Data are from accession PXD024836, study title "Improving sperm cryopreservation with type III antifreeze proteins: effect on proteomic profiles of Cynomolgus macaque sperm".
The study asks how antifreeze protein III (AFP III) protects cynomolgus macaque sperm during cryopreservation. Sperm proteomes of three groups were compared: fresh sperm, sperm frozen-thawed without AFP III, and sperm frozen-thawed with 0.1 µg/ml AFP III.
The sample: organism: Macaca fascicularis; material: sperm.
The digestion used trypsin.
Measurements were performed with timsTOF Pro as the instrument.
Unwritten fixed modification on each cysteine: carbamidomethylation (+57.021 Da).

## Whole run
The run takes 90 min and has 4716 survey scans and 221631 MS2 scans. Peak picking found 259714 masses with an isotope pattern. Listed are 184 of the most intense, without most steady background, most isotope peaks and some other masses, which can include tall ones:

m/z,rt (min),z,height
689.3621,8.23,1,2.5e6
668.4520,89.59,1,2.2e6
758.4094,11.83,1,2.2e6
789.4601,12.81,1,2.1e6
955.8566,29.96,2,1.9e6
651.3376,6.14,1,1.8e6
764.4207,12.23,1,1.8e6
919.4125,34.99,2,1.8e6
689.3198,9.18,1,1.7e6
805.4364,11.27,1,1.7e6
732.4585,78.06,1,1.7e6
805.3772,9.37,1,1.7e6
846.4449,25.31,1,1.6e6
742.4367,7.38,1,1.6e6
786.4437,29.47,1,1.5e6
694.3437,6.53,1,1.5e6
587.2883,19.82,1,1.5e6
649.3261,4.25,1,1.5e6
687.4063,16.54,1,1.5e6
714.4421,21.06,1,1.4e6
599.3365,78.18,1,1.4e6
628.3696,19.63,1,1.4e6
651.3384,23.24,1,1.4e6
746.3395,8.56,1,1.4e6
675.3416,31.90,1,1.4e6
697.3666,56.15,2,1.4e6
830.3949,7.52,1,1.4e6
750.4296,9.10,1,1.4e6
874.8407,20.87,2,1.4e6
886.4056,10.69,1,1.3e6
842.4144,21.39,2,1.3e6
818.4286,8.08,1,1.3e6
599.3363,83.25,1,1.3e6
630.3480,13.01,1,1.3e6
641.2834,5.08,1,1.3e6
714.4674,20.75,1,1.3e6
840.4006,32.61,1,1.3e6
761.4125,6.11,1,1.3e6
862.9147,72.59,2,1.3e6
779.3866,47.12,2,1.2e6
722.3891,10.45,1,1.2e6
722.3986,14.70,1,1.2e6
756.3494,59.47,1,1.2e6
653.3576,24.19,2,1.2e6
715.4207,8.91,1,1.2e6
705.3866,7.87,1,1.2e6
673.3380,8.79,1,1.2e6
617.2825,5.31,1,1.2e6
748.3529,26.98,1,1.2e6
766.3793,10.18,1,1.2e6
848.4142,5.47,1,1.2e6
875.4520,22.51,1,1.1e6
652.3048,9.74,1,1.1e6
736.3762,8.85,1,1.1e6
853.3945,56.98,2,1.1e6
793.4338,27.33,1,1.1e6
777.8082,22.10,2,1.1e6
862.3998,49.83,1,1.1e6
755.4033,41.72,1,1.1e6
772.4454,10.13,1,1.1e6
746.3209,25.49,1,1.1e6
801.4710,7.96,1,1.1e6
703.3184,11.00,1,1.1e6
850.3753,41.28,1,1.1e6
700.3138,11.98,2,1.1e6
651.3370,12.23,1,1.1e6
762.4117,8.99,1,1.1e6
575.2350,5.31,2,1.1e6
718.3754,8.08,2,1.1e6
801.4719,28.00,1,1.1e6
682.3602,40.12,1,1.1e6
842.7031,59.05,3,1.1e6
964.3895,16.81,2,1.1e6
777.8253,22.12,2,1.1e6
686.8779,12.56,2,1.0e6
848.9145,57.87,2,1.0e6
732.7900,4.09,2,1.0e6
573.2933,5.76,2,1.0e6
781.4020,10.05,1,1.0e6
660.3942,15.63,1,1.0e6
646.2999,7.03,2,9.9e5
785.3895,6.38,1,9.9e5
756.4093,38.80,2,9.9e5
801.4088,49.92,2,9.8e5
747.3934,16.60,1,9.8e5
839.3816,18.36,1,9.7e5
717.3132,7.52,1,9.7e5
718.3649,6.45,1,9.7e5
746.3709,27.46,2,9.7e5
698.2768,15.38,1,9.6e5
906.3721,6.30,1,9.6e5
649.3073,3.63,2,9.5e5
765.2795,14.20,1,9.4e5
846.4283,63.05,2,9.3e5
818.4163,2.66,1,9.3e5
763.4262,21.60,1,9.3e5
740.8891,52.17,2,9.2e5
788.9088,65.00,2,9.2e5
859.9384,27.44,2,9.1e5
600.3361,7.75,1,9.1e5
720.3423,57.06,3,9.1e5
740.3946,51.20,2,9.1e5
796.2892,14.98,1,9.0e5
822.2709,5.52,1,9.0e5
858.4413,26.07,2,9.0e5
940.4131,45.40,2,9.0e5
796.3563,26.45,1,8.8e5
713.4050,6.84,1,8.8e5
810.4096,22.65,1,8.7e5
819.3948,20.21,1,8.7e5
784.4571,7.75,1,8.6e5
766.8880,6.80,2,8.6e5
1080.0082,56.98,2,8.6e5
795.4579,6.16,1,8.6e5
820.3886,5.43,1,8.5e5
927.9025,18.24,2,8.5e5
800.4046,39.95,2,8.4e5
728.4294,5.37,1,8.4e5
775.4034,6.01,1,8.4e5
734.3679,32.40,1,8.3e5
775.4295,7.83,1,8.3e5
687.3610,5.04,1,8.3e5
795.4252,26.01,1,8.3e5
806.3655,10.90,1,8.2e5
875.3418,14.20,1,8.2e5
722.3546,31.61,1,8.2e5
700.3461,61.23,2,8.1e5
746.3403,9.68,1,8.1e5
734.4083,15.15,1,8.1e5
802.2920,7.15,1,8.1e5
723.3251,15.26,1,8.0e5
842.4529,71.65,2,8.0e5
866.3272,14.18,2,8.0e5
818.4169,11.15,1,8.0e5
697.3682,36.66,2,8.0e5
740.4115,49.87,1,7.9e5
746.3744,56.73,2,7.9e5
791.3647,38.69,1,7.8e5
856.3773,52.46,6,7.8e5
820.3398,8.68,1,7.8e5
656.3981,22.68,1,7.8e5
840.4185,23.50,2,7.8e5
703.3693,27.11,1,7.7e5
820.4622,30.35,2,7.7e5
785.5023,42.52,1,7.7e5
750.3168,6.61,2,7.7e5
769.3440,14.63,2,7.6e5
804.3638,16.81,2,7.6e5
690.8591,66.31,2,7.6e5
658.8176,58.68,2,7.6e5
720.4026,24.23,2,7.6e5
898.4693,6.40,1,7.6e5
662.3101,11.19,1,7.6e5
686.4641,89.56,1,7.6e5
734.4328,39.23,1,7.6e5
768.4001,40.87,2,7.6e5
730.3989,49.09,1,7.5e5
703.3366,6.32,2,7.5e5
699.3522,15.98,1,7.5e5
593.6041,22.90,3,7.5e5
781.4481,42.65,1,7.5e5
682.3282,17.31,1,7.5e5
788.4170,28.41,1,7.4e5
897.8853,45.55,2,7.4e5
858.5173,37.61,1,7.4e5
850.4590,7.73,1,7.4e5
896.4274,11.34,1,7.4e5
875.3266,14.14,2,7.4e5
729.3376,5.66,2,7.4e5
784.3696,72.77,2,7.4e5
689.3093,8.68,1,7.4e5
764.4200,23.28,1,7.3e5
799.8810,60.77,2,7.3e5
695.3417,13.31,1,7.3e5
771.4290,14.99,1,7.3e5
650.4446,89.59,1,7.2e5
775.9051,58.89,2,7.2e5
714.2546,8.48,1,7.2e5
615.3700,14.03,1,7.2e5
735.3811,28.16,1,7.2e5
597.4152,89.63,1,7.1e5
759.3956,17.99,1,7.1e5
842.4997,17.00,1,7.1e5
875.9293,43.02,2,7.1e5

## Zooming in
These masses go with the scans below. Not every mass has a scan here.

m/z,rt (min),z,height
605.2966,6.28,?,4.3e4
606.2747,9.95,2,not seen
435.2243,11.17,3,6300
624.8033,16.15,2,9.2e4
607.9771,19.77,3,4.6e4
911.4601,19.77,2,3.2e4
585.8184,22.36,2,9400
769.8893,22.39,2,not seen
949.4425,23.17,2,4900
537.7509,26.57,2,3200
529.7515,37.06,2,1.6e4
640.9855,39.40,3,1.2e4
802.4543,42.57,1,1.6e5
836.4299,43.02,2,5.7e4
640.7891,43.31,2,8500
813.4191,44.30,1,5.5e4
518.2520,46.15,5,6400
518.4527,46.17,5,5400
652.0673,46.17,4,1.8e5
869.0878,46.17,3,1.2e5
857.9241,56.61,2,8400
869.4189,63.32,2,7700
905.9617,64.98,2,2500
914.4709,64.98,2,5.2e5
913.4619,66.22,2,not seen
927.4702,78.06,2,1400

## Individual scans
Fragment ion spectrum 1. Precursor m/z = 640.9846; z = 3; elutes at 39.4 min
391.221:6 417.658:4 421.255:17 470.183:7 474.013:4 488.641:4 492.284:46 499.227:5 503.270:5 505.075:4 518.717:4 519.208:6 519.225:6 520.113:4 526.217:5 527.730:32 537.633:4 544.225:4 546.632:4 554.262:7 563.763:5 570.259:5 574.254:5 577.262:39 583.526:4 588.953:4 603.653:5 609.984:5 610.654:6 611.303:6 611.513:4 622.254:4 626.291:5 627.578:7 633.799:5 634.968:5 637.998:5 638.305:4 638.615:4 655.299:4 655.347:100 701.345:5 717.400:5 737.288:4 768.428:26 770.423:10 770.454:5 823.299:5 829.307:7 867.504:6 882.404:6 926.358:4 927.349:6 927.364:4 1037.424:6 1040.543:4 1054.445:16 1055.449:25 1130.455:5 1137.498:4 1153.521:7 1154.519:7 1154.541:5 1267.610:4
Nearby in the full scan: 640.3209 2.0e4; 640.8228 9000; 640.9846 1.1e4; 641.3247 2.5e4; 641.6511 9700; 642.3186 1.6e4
Peak identities:
421.255	y3
492.284	y4
655.347	y5
768.428	y6
867.504	y7
882.404	b7
1054.445	b9
527.730	b9(2+)
1153.521	b10
577.262	b10(2+)
633.799	b11(2+)
1037.424	b9-17
518.717	b9-18(2+)
519.225	b9-17(2+)
1154.519	b10 iso1
Sequence: KPFHQEN[Deamidated]GDVIYAFVR
Estimated probability: 80%
Lower-ranked matches: KPFHQ[Deamidated]ENGDVIYAFVR (prob. 5%)

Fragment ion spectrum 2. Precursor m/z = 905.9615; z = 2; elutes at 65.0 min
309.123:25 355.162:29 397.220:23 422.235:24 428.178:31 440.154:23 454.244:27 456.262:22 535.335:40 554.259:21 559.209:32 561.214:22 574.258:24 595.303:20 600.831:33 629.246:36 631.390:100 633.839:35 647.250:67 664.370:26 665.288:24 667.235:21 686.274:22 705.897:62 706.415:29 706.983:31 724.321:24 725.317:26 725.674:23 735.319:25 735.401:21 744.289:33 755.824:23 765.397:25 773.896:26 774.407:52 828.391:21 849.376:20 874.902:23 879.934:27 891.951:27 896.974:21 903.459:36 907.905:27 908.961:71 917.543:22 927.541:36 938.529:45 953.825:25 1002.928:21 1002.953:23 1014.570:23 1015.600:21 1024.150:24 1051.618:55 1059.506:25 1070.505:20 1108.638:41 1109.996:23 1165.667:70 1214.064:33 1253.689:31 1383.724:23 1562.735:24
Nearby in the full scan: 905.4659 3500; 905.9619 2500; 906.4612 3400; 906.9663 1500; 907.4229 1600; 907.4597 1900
Peak identities:
631.390	y5
938.529	y8
1051.618	y9
1108.638	y10
1165.667	y11
1383.724	y13
773.896	y14(2+)
428.178	b3
559.209	b4
765.397	y14-17(2+)
Sequence: TYYMSGGLQ[Ammonia-loss]PVPIVFR
Estimated probability: 40%
Lower-ranked matches: none found

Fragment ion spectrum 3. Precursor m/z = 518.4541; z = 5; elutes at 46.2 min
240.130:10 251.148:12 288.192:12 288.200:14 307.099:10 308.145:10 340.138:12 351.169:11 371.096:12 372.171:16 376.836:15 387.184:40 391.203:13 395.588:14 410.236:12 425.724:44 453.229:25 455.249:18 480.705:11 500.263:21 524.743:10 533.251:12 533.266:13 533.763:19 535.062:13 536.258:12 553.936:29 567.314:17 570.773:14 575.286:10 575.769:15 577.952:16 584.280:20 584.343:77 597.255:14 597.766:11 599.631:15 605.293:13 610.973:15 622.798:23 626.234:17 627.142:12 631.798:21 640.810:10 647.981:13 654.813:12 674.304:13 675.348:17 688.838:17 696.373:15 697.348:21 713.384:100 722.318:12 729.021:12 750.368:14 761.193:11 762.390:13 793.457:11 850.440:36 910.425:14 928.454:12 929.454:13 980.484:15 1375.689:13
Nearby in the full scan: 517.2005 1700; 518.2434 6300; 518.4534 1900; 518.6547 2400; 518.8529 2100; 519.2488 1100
Peak identities: -
Sequence: no reliable match

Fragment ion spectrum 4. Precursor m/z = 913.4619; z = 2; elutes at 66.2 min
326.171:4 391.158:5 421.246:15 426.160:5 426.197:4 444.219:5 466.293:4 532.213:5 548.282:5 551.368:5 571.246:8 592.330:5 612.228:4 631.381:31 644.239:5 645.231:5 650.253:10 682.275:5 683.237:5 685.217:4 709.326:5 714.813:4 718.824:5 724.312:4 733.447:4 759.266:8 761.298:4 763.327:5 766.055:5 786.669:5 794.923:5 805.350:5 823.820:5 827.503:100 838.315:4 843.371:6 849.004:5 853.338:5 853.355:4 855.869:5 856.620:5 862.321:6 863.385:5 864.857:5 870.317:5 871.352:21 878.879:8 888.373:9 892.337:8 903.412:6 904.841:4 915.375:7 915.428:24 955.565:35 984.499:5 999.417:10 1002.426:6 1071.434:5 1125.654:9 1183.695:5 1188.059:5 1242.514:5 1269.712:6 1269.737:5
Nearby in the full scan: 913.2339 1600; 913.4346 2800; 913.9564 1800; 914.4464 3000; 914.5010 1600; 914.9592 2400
Peak identities:
421.246	y3
631.381	y5
827.503	y7
955.565	y8
1125.654	y10
1269.737	y12
644.239	b5
871.352	b8
999.417	b9
683.237	b6-18
853.355	b8-18
Sequence: T[Dehydrated]YYM[Oxidation]SGGLQPVPIVFR
Estimated probability: 35%
Lower-ranked matches: none found

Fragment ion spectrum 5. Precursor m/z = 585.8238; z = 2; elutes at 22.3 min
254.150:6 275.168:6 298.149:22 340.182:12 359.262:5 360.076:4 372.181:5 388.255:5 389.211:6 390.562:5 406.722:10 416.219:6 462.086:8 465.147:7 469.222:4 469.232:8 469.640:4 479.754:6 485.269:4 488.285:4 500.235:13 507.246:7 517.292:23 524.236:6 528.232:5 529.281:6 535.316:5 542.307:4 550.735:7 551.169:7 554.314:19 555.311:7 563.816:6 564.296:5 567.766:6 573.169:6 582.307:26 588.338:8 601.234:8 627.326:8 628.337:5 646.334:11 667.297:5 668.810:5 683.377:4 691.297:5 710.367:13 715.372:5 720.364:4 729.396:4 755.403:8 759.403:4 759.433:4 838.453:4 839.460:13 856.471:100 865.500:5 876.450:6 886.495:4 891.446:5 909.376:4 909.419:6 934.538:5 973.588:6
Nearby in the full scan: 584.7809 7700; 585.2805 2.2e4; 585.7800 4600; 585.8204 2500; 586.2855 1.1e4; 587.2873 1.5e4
Peak identities:
275.168	y2
388.255	y3
517.292	y4
646.334	y5
856.471	y7
838.453	y7-18
298.149	b2-17
340.182	internal PIE
469.222	internal PIEE
582.307	internal PIEEL
710.367	internal PIEELQ
Sequence: WKPIEELQK
Estimated probability: 99%
Lower-ranked matches: none found

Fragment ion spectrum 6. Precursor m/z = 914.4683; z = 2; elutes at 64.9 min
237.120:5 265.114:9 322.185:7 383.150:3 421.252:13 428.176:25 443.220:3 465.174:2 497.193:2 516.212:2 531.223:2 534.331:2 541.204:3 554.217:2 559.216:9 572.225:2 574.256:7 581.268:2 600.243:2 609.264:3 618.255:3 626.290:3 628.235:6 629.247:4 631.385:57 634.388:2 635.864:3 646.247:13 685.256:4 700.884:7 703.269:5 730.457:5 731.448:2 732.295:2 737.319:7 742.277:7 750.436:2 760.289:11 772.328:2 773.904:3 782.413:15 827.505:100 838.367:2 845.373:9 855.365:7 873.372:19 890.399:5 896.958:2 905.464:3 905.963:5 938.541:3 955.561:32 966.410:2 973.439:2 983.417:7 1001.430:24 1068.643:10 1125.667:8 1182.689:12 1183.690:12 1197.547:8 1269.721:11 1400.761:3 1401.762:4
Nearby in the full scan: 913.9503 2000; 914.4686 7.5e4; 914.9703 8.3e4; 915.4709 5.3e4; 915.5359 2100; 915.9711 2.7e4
Peak identities:
322.185	y2
421.252	y3
534.331	y4
631.385	y5
730.457	y6
827.505	y7
955.561	y8
1068.643	y9
1125.667	y10
1182.689	y11
1269.721	y12
1400.761	y13
700.884	y13(2+)
782.413	y14(2+)
265.114	b2
428.176	b3
559.216	b4
646.247	b5
703.269	b6
760.289	b7
873.372	b8
1001.430	b9
1197.547	b11
938.541	y8-17
773.904	y14-17(2+)
541.204	b4-18
628.235	b5-18
685.256	b6-18
742.277	b7-18
855.365	b8-18
983.417	b9-18
237.120	a2
531.223	a4
618.255	a5
732.295	a7
845.373	a8
973.439	a9
905.464	p-18(2+)
905.963	p-17(2+)
1183.690	y11 iso1
1401.762	y13 iso1
Sequence: TYYMSGGLQPVPIVFR
Estimated probability: 99%
Lower-ranked matches: none found

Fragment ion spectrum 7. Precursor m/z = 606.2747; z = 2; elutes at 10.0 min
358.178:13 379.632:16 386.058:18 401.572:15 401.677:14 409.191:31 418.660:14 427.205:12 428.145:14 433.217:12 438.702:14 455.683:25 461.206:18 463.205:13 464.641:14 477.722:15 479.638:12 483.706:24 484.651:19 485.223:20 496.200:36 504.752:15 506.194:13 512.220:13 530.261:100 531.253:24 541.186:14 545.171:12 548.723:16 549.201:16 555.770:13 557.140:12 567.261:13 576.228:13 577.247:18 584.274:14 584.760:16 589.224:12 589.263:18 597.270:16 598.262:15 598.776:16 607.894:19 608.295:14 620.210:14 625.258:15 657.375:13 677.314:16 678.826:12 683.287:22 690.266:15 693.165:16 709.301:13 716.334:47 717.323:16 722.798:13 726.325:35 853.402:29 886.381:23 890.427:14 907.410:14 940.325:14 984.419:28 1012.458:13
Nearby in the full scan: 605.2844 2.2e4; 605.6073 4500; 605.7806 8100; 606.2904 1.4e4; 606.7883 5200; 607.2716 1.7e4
Peak identities:
433.217	y4
530.261	y5
716.334	y6
853.402	y7
427.205	y7(2+)
477.722	y8(2+)
597.270	p-18(2+)
Sequence: GEATHWPNSGR
Estimated probability: 99%
Lower-ranked matches: none found

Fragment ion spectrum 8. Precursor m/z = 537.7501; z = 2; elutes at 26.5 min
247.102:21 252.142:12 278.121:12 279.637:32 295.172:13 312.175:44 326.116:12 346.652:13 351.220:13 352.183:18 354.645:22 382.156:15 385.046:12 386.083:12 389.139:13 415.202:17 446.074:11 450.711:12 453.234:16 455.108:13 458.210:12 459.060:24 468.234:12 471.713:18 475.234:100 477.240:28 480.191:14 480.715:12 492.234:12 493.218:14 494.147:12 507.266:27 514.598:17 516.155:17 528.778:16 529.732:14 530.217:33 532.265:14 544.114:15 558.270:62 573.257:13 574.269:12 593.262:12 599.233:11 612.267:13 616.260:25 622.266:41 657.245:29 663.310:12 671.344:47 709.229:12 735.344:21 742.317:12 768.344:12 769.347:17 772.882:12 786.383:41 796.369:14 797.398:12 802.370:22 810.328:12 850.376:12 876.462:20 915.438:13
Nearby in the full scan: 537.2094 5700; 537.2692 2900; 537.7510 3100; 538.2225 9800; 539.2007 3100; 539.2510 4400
Peak identities:
312.175	y2
475.234	y3
622.266	y4
735.344	y5
850.376	y6
453.234	b4
458.210	y3-17
558.270	y4-64
786.383	y6-64
Sequence: [Gln->pyro-Glu]-QIDLM[Oxidation]YHR
Estimated probability: 98%
Lower-ranked matches: none found

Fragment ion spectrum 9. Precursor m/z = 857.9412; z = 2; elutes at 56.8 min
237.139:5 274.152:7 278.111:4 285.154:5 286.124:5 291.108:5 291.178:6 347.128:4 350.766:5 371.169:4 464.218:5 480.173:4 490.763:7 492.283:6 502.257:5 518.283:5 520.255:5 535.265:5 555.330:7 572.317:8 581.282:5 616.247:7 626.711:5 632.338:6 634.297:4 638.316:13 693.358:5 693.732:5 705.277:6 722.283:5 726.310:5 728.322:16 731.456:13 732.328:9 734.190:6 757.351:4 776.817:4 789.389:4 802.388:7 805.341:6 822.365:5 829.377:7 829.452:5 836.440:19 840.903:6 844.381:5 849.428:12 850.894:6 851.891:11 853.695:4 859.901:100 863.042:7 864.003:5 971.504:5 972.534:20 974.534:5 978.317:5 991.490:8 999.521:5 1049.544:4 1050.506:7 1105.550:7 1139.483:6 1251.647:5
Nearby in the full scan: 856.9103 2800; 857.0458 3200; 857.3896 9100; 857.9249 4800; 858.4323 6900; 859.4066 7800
Peak identities:
518.283	y5
632.338	y6
972.534	y9
291.178	a2
849.428	p-17(2+)
Sequence: K[Carbamyl]FFNYINLNAVSNK
Estimated probability: 25%
Lower-ranked matches: KFFNYINLNAVSNK[Carbamyl] (prob. 10%)

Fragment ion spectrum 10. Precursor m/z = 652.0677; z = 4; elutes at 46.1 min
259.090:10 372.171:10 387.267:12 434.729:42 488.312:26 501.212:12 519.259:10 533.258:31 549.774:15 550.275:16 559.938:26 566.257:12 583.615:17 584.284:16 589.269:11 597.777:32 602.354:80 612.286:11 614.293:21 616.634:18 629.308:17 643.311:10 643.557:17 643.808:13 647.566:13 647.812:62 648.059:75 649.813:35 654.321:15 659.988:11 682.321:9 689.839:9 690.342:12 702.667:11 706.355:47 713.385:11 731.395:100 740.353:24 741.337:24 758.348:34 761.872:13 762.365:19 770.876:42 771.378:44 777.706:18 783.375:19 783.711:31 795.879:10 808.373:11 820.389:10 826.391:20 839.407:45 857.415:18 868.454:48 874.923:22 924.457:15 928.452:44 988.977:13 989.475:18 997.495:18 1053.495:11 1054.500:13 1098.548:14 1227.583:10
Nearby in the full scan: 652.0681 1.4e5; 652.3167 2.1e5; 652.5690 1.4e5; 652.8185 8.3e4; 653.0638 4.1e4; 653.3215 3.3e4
Peak identities:
387.267	y3
488.312	y4
602.354	y5
731.395	y6
868.454	y7
434.729	y7(2+)
997.495	y8
1098.548	y9
549.774	y9(2+)
1227.583	y10
614.293	y10(2+)
649.813	y11(2+)
706.355	y12(2+)
770.876	y13(2+)
839.407	y14(2+)
559.938	y14(3+)
874.923	y15(2+)
583.615	y15(3+)
924.457	y16(2+)
616.634	y16(3+)
988.977	y17(2+)
1053.495	y18(2+)
702.667	y18(3+)
740.353	y19(3+)
783.375	y20(3+)
826.391	y21(3+)
629.308	b5
758.348	b6
857.415	b7
928.452	b8
533.258	b9(2+)
597.777	b10(2+)
654.321	b11(2+)
689.839	b12(2+)
713.385	y6-18
761.872	y13-18(2+)
762.365	y13-17(2+)
612.286	b5-17
589.269	b10-17(2+)
795.879	b14-18(2+)
647.566	p-18(4+)
647.812	p-17(4+)
259.090	internal EE
372.171	internal EEL
501.212	internal EELE
550.275	y9(2+) iso1
648.059	p-17(4+) iso1
690.342	b12(2+) iso1
771.378	y13(2+) iso1
783.711	y20(3+) iso1
989.475	y17(2+) iso1
Sequence: KEELEEVAHELAETEHENTVLR
Estimated probability: 99%
Lower-ranked matches: none found

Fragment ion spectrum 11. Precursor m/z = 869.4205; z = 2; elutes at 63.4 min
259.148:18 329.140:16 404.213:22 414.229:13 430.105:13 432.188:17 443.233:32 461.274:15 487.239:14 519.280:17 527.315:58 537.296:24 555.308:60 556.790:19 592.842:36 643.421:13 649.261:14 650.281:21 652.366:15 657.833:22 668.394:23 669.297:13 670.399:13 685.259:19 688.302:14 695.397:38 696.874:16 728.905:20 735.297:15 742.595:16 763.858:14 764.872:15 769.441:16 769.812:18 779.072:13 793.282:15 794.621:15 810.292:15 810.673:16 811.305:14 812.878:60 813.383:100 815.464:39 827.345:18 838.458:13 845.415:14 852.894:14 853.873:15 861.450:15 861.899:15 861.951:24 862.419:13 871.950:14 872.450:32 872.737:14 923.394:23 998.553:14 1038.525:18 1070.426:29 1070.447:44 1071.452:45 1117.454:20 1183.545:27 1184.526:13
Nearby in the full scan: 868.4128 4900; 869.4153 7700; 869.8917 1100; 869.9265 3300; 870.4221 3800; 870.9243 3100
Peak identities:
404.213	y3
650.281	y5
923.394	y7
1070.447	y8
1183.545	y9
812.878	y14(2+)
555.308	b6
668.394	b7
815.464	b8
793.282	y6-17
537.296	b6-18
527.315	a6
461.274	internal SILF
813.383	y14(2+) iso1
1071.452	y8 iso1
Sequence: LPGSSILFLCDMQEK
Estimated probability: 85%
Lower-ranked matches: none found

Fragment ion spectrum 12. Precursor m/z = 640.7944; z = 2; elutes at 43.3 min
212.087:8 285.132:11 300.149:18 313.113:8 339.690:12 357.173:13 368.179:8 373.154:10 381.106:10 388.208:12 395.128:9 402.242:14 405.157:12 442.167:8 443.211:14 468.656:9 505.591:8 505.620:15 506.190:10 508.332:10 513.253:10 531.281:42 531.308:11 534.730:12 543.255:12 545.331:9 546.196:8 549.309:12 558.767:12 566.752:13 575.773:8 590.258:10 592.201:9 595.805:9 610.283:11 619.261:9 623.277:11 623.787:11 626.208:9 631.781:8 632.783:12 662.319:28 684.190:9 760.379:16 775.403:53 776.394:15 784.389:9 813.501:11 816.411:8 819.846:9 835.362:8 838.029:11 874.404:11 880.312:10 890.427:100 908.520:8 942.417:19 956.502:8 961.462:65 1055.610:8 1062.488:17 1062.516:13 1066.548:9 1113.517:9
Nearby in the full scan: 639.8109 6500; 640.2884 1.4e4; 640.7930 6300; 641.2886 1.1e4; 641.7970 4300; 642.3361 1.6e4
Peak identities:
402.242	y3
531.281	y4
662.319	y5
775.403	y6
388.208	y6(2+)
890.427	y7
961.462	y8
1062.516	y9
506.190	b5
619.261	b6
373.154	b4-18
631.781	p-18(2+)
300.149	internal ADL
357.173	internal ENL
Sequence: MSTADLMENLR
Estimated probability: 99%
Lower-ranked matches: none found

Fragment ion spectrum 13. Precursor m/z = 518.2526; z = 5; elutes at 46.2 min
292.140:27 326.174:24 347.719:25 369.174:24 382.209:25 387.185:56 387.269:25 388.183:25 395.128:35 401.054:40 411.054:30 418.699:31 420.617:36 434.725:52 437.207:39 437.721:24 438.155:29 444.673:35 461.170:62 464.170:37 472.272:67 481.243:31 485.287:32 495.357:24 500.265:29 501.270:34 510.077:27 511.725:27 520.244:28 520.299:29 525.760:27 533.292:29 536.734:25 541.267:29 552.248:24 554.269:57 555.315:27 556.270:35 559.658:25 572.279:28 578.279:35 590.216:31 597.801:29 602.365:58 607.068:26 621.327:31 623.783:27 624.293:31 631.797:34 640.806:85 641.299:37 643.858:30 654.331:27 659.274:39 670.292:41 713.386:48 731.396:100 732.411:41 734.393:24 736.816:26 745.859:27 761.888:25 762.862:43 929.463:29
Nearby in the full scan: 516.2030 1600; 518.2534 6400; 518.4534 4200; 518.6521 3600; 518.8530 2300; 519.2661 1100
Peak identities:
387.269	y3
602.365	y5
731.396	y6
434.725	y7(2+)
640.806	y11(2+)
761.888	y13(2+)
387.185	b3
500.265	b4
654.331	b11(2+)
713.386	y6-18
631.797	y11-18(2+)
369.174	b3-18
745.859	b13-17(2+)
472.272	a4
Sequence: KEELEEVAHELAET[Dehydrated]EHENTVLR
Estimated probability: 15%
Lower-ranked matches: KEELEEVAHELAE[Dehydrated]TEHENTVLR (prob. 10%); KEELEEVAHELAETE[Dehydrated]HENTVLR (prob. 10%)

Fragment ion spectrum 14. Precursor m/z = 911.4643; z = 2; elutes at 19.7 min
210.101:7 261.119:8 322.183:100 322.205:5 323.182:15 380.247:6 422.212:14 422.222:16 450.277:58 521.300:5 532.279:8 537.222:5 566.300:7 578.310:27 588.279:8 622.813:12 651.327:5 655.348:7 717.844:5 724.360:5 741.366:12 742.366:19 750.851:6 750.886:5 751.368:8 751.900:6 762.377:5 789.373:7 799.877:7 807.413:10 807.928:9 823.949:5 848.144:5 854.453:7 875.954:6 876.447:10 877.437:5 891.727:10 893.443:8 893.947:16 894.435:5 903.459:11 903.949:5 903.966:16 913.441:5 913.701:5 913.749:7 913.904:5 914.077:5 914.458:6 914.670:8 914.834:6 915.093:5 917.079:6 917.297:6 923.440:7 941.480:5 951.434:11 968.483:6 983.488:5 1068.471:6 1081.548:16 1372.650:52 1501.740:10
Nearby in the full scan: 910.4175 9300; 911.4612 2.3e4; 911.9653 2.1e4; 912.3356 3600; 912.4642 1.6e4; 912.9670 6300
Peak identities:
422.222	y4
521.300	y5
578.310	y6
741.366	y7
854.453	y8
983.488	y9
1372.650	y12
750.886	y13(2+)
807.413	y14(2+)
875.954	y15(2+)
322.183	b3
450.277	b4
968.483	b8
1081.548	b9
622.813	b10(2+)
651.327	b11(2+)
724.360	y7-17
742.366	y13-17(2+)
951.434	b8-17
532.279	b9-18(2+)
261.119	internal PY
Sequence: AHLKPYEEIYGVSSTK
Estimated probability: 99%
Lower-ranked matches: none found

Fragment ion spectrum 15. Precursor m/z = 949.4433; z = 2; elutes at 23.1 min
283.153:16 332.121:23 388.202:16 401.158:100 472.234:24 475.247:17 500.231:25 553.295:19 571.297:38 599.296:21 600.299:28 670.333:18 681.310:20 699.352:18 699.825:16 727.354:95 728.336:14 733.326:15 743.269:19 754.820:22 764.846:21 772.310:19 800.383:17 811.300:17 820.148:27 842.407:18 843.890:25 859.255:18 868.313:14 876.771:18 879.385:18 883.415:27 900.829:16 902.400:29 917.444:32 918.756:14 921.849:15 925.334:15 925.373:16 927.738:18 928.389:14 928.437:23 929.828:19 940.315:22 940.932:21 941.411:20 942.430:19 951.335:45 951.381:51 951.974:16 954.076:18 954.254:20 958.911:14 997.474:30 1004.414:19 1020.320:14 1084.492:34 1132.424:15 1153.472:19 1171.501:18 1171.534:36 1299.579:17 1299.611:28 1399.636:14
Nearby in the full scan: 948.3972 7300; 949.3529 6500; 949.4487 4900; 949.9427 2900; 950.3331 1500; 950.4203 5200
Peak identities:
997.474	y8
1084.492	y9
1171.534	y10
1299.611	y11
699.825	y12(2+)
842.407	y15(2+)
401.158	b4
500.231	b5
599.296	b6
727.354	b7
883.415	b9-18
472.234	a5
917.444	p-64(2+)
940.932	p-17(2+)
Sequence: VN[Deamidated]GEVVQSSNTNQM[Oxidation]VFK
Estimated probability: 75%
Lower-ranked matches: none found

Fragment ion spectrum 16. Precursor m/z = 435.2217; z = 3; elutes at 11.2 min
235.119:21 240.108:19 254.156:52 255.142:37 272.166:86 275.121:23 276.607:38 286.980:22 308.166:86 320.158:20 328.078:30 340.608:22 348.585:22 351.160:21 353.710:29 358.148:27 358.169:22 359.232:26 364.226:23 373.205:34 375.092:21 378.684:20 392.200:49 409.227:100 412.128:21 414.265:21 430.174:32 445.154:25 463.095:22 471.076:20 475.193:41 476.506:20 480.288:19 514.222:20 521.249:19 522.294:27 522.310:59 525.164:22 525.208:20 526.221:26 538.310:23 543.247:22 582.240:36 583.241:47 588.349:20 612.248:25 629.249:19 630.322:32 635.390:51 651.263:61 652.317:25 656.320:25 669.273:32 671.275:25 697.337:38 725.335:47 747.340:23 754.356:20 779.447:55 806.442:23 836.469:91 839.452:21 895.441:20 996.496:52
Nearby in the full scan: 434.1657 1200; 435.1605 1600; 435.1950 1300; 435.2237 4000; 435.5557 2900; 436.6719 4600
Peak identities:
272.166	y2
409.227	y3
522.310	y4
635.390	y5
779.447	y7
836.469	y8
996.496	y9
308.166	b3
582.240	b6
669.273	b7
895.441	b9
255.142	y2-17
392.200	y3-17
651.263	b7-18
Sequence: GHICGGSLIHPR
Estimated probability: 99%
Lower-ranked matches: none found

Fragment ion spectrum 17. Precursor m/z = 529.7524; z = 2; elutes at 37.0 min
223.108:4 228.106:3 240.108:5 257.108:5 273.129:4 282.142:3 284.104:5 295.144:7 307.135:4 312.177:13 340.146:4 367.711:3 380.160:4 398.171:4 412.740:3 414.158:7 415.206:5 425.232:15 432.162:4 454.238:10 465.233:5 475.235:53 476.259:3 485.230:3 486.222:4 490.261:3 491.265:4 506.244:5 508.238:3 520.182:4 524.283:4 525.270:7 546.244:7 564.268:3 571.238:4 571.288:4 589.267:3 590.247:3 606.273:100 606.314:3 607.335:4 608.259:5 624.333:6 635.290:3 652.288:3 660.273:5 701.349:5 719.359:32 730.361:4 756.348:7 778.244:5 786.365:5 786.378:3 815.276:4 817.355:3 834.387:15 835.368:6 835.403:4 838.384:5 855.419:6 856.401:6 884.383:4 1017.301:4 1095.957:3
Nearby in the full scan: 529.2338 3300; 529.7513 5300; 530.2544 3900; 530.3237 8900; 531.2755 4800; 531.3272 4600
Relative to scan 8, this peptide measures about 16.00 Da lighter. The peaks in common include that scan's y2 and y3. Moved by the same mass: scan 8's y4 to 606.273, y5 to 719.359, y6 to 834.387.
Peak identities:
312.177	y2
475.235	y3
606.273	y4
719.359	y5
834.387	y6
340.146	b3
884.383	b7
295.144	y2-17
817.355	y6-17
465.233	y7-18(2+)
432.162	internal MYH
Sequence: [Gln->pyro-Glu]-QIDLMYHR
Estimated probability: 99%
Lower-ranked matches: none found

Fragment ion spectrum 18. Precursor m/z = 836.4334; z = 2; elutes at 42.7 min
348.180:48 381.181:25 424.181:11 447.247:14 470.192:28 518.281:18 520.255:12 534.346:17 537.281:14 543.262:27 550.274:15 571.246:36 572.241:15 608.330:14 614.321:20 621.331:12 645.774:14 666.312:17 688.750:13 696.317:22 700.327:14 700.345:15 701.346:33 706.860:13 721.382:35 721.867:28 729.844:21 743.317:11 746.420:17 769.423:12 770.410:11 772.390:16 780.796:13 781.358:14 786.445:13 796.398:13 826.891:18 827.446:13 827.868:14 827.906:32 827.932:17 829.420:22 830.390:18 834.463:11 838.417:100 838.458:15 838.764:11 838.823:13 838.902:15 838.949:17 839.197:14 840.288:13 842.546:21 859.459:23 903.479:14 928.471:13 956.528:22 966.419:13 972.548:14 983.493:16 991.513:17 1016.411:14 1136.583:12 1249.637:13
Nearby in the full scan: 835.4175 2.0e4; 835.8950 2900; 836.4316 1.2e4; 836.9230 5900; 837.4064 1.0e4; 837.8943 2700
Peak identities:
859.459	y8
972.548	y9
1249.637	y11
772.390	y13(2+)
537.281	b4
700.345	b5
614.321	y6-18
520.255	b4-17
796.398	b6-17
1136.583	b9-18
827.446	p-18(2+)
827.932	p-17(2+)
Sequence: KFFNYINLNAVSNK
Estimated probability: 90%
Lower-ranked matches: none found

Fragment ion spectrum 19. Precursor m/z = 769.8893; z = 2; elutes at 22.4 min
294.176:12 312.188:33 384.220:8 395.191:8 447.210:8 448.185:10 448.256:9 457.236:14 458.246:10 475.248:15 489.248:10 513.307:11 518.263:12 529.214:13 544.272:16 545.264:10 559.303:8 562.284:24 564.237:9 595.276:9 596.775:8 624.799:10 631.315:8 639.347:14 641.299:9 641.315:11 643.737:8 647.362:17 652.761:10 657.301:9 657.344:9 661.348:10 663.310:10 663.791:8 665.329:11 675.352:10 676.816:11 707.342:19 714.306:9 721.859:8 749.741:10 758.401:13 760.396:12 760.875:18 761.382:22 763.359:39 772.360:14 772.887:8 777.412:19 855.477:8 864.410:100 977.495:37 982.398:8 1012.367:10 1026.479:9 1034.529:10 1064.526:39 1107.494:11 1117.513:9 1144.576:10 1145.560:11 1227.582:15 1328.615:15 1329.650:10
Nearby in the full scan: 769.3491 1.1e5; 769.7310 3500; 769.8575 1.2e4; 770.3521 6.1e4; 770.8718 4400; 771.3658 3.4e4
Peak identities:
518.263	y4
763.359	y7
864.410	y8
977.495	y9
489.248	y9(2+)
1064.526	y10
1227.582	y11
1328.615	y12
312.188	b3
475.248	b4
562.284	b5
675.352	b6
294.176	b3-18
457.236	b4-18
544.272	b5-18
657.344	b6-18
758.401	b7-18
760.875	p-18(2+)
761.382	p-17(2+)
Sequence: PLTYSLTGSTQQSR
Estimated probability: 90%
Lower-ranked matches: none found

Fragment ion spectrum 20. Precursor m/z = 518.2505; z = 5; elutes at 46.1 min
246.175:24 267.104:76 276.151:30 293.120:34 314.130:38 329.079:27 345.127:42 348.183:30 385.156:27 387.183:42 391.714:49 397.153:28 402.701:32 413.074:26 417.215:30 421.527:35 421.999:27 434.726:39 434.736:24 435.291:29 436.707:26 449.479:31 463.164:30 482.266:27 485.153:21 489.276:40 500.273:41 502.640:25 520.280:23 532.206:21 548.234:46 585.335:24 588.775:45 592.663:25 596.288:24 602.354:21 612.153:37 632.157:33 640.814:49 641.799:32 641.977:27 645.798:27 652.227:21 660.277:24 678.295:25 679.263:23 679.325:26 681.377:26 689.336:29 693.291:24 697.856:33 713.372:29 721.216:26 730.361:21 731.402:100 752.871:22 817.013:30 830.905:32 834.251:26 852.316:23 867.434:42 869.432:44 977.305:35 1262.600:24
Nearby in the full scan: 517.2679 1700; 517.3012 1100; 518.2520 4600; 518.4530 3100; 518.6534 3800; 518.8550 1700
Peak identities:
602.354	y5
731.402	y6
434.736	y7(2+)
640.814	y11(2+)
387.183	b3
500.273	b4
585.335	y5-17
596.288	y10-18(2+)
1262.600	y11-18
752.871	y13-18(2+)
482.266	b4-18
588.775	b10-18(2+)
Sequence: KEELEEVAHELAET[Dehydrated]EHENTVLR
Estimated probability: 15%
Lower-ranked matches: KEELEEVAHELAE[Dehydrated]TEHENTVLR (prob. 10%); KEELEEVAHELAETE[Dehydrated]HENTVLR (prob. 10%)

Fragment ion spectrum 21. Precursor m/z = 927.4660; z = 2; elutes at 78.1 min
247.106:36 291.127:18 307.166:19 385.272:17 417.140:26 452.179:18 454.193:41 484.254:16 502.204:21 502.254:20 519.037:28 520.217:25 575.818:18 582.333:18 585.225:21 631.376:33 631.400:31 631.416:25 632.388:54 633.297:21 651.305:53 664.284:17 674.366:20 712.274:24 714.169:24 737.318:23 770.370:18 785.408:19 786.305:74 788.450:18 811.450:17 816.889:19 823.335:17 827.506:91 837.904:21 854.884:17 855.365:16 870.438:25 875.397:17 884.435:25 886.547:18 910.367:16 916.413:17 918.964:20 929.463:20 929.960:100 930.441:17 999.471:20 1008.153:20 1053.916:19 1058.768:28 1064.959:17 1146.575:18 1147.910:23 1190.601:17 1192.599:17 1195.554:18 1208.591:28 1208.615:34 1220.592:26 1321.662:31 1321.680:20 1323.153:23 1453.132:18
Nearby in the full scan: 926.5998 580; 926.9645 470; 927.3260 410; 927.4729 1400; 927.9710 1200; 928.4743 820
Peak identities: -
Sequence: unidentified

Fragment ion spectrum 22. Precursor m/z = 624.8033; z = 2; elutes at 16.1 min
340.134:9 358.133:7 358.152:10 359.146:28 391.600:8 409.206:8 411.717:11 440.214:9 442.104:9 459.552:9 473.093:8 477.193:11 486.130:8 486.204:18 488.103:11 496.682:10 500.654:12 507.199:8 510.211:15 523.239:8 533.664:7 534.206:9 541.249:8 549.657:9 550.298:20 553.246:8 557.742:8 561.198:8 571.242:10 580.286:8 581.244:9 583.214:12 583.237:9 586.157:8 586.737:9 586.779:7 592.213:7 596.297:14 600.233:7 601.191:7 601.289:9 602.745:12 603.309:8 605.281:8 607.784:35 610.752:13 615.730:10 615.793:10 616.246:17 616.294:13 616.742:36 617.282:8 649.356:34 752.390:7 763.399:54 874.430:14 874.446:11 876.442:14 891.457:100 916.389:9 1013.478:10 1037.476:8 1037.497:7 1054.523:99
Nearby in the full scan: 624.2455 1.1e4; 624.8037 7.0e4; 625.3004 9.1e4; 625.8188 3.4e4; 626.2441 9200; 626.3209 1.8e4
Peak identities:
550.298	y4
649.356	y5
763.399	y6
891.457	y7
1054.523	y8
596.297	y9(2+)
358.152	b3
486.204	b4
874.446	y7-17
1037.497	y8-17
340.134	b3-18
583.237	b5-17
615.793	p-18(2+)
616.294	p-17(2+)
Sequence: GHYQNVFEVR
Estimated probability: 99%
Lower-ranked matches: none found

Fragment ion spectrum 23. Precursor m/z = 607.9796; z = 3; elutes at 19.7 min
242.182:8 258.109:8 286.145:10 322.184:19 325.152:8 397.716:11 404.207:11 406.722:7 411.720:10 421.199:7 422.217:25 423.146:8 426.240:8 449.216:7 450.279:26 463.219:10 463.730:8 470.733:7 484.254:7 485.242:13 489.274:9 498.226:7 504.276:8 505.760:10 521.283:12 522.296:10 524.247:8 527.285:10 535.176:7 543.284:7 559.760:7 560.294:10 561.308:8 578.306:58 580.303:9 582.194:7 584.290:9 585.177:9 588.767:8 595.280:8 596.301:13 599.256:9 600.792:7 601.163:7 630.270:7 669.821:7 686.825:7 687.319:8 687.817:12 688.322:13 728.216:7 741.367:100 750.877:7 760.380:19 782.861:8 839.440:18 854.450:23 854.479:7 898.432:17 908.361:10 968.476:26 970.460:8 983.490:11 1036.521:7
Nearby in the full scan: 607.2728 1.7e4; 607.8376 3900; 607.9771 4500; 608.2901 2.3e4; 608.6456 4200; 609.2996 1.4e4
The same neutral mass as scan 14, at another charge and at about the same time. Shared peaks include that scan's b4, b8, y4, y6, y7, y8, y9 and y13(2+).
Peak identities:
422.217	y4
521.283	y5
578.306	y6
741.367	y7
854.450	y8
983.490	y9
686.825	y12(2+)
750.877	y13(2+)
322.184	b3
450.279	b4
839.440	b7
968.476	b8
404.207	y4-18
560.294	y6-18
242.182	internal LK
Sequence: AHLKPYEEIYGVSSTK
Estimated probability: 99%
Lower-ranked matches: none found

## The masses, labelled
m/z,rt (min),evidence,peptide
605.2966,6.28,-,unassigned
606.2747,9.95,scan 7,GEATHWPNSGR
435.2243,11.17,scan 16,GHICGGSLIHPR
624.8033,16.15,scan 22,GHYQNVFEVR
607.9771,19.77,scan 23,AHLKPYEEIYGVSSTK
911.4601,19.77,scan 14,AHLKPYEEIYGVSSTK
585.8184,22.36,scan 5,WKPIEELQK
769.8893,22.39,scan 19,PLTYSLTGSTQQSR
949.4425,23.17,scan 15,VN[Deamidated]GEVVQSSNTNQM[Oxidation]VFK (uncertain)
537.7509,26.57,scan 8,[Gln->pyro-Glu]-QIDLM[Oxidation]YHR
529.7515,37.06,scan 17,[Gln->pyro-Glu]-QIDLMYHR
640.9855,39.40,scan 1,KPFHQEN[Deamidated]GDVIYAFVR (site uncertain)
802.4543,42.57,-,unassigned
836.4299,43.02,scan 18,KFFNYINLNAVSNK
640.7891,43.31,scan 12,MSTADLMENLR
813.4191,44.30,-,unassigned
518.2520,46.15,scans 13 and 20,KEELEEVAHELAET[Dehydrated]EHENTVLR (only a guess)
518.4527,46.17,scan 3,unassigned
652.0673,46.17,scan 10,KEELEEVAHELAETEHENTVLR
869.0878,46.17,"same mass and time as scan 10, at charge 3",KEELEEVAHELAETEHENTVLR
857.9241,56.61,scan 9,K[Carbamyl]FFNYINLNAVSNK (only a guess)
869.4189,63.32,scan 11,LPGSSILFLCDMQEK
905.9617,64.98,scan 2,TYYMSGGLQ[Ammonia-loss]PVPIVFR (only a guess)
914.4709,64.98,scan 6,TYYMSGGLQPVPIVFR
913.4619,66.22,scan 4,T[Dehydrated]YYM[Oxidation]SGGLQPVPIVFR (only a guess)
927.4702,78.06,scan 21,unassigned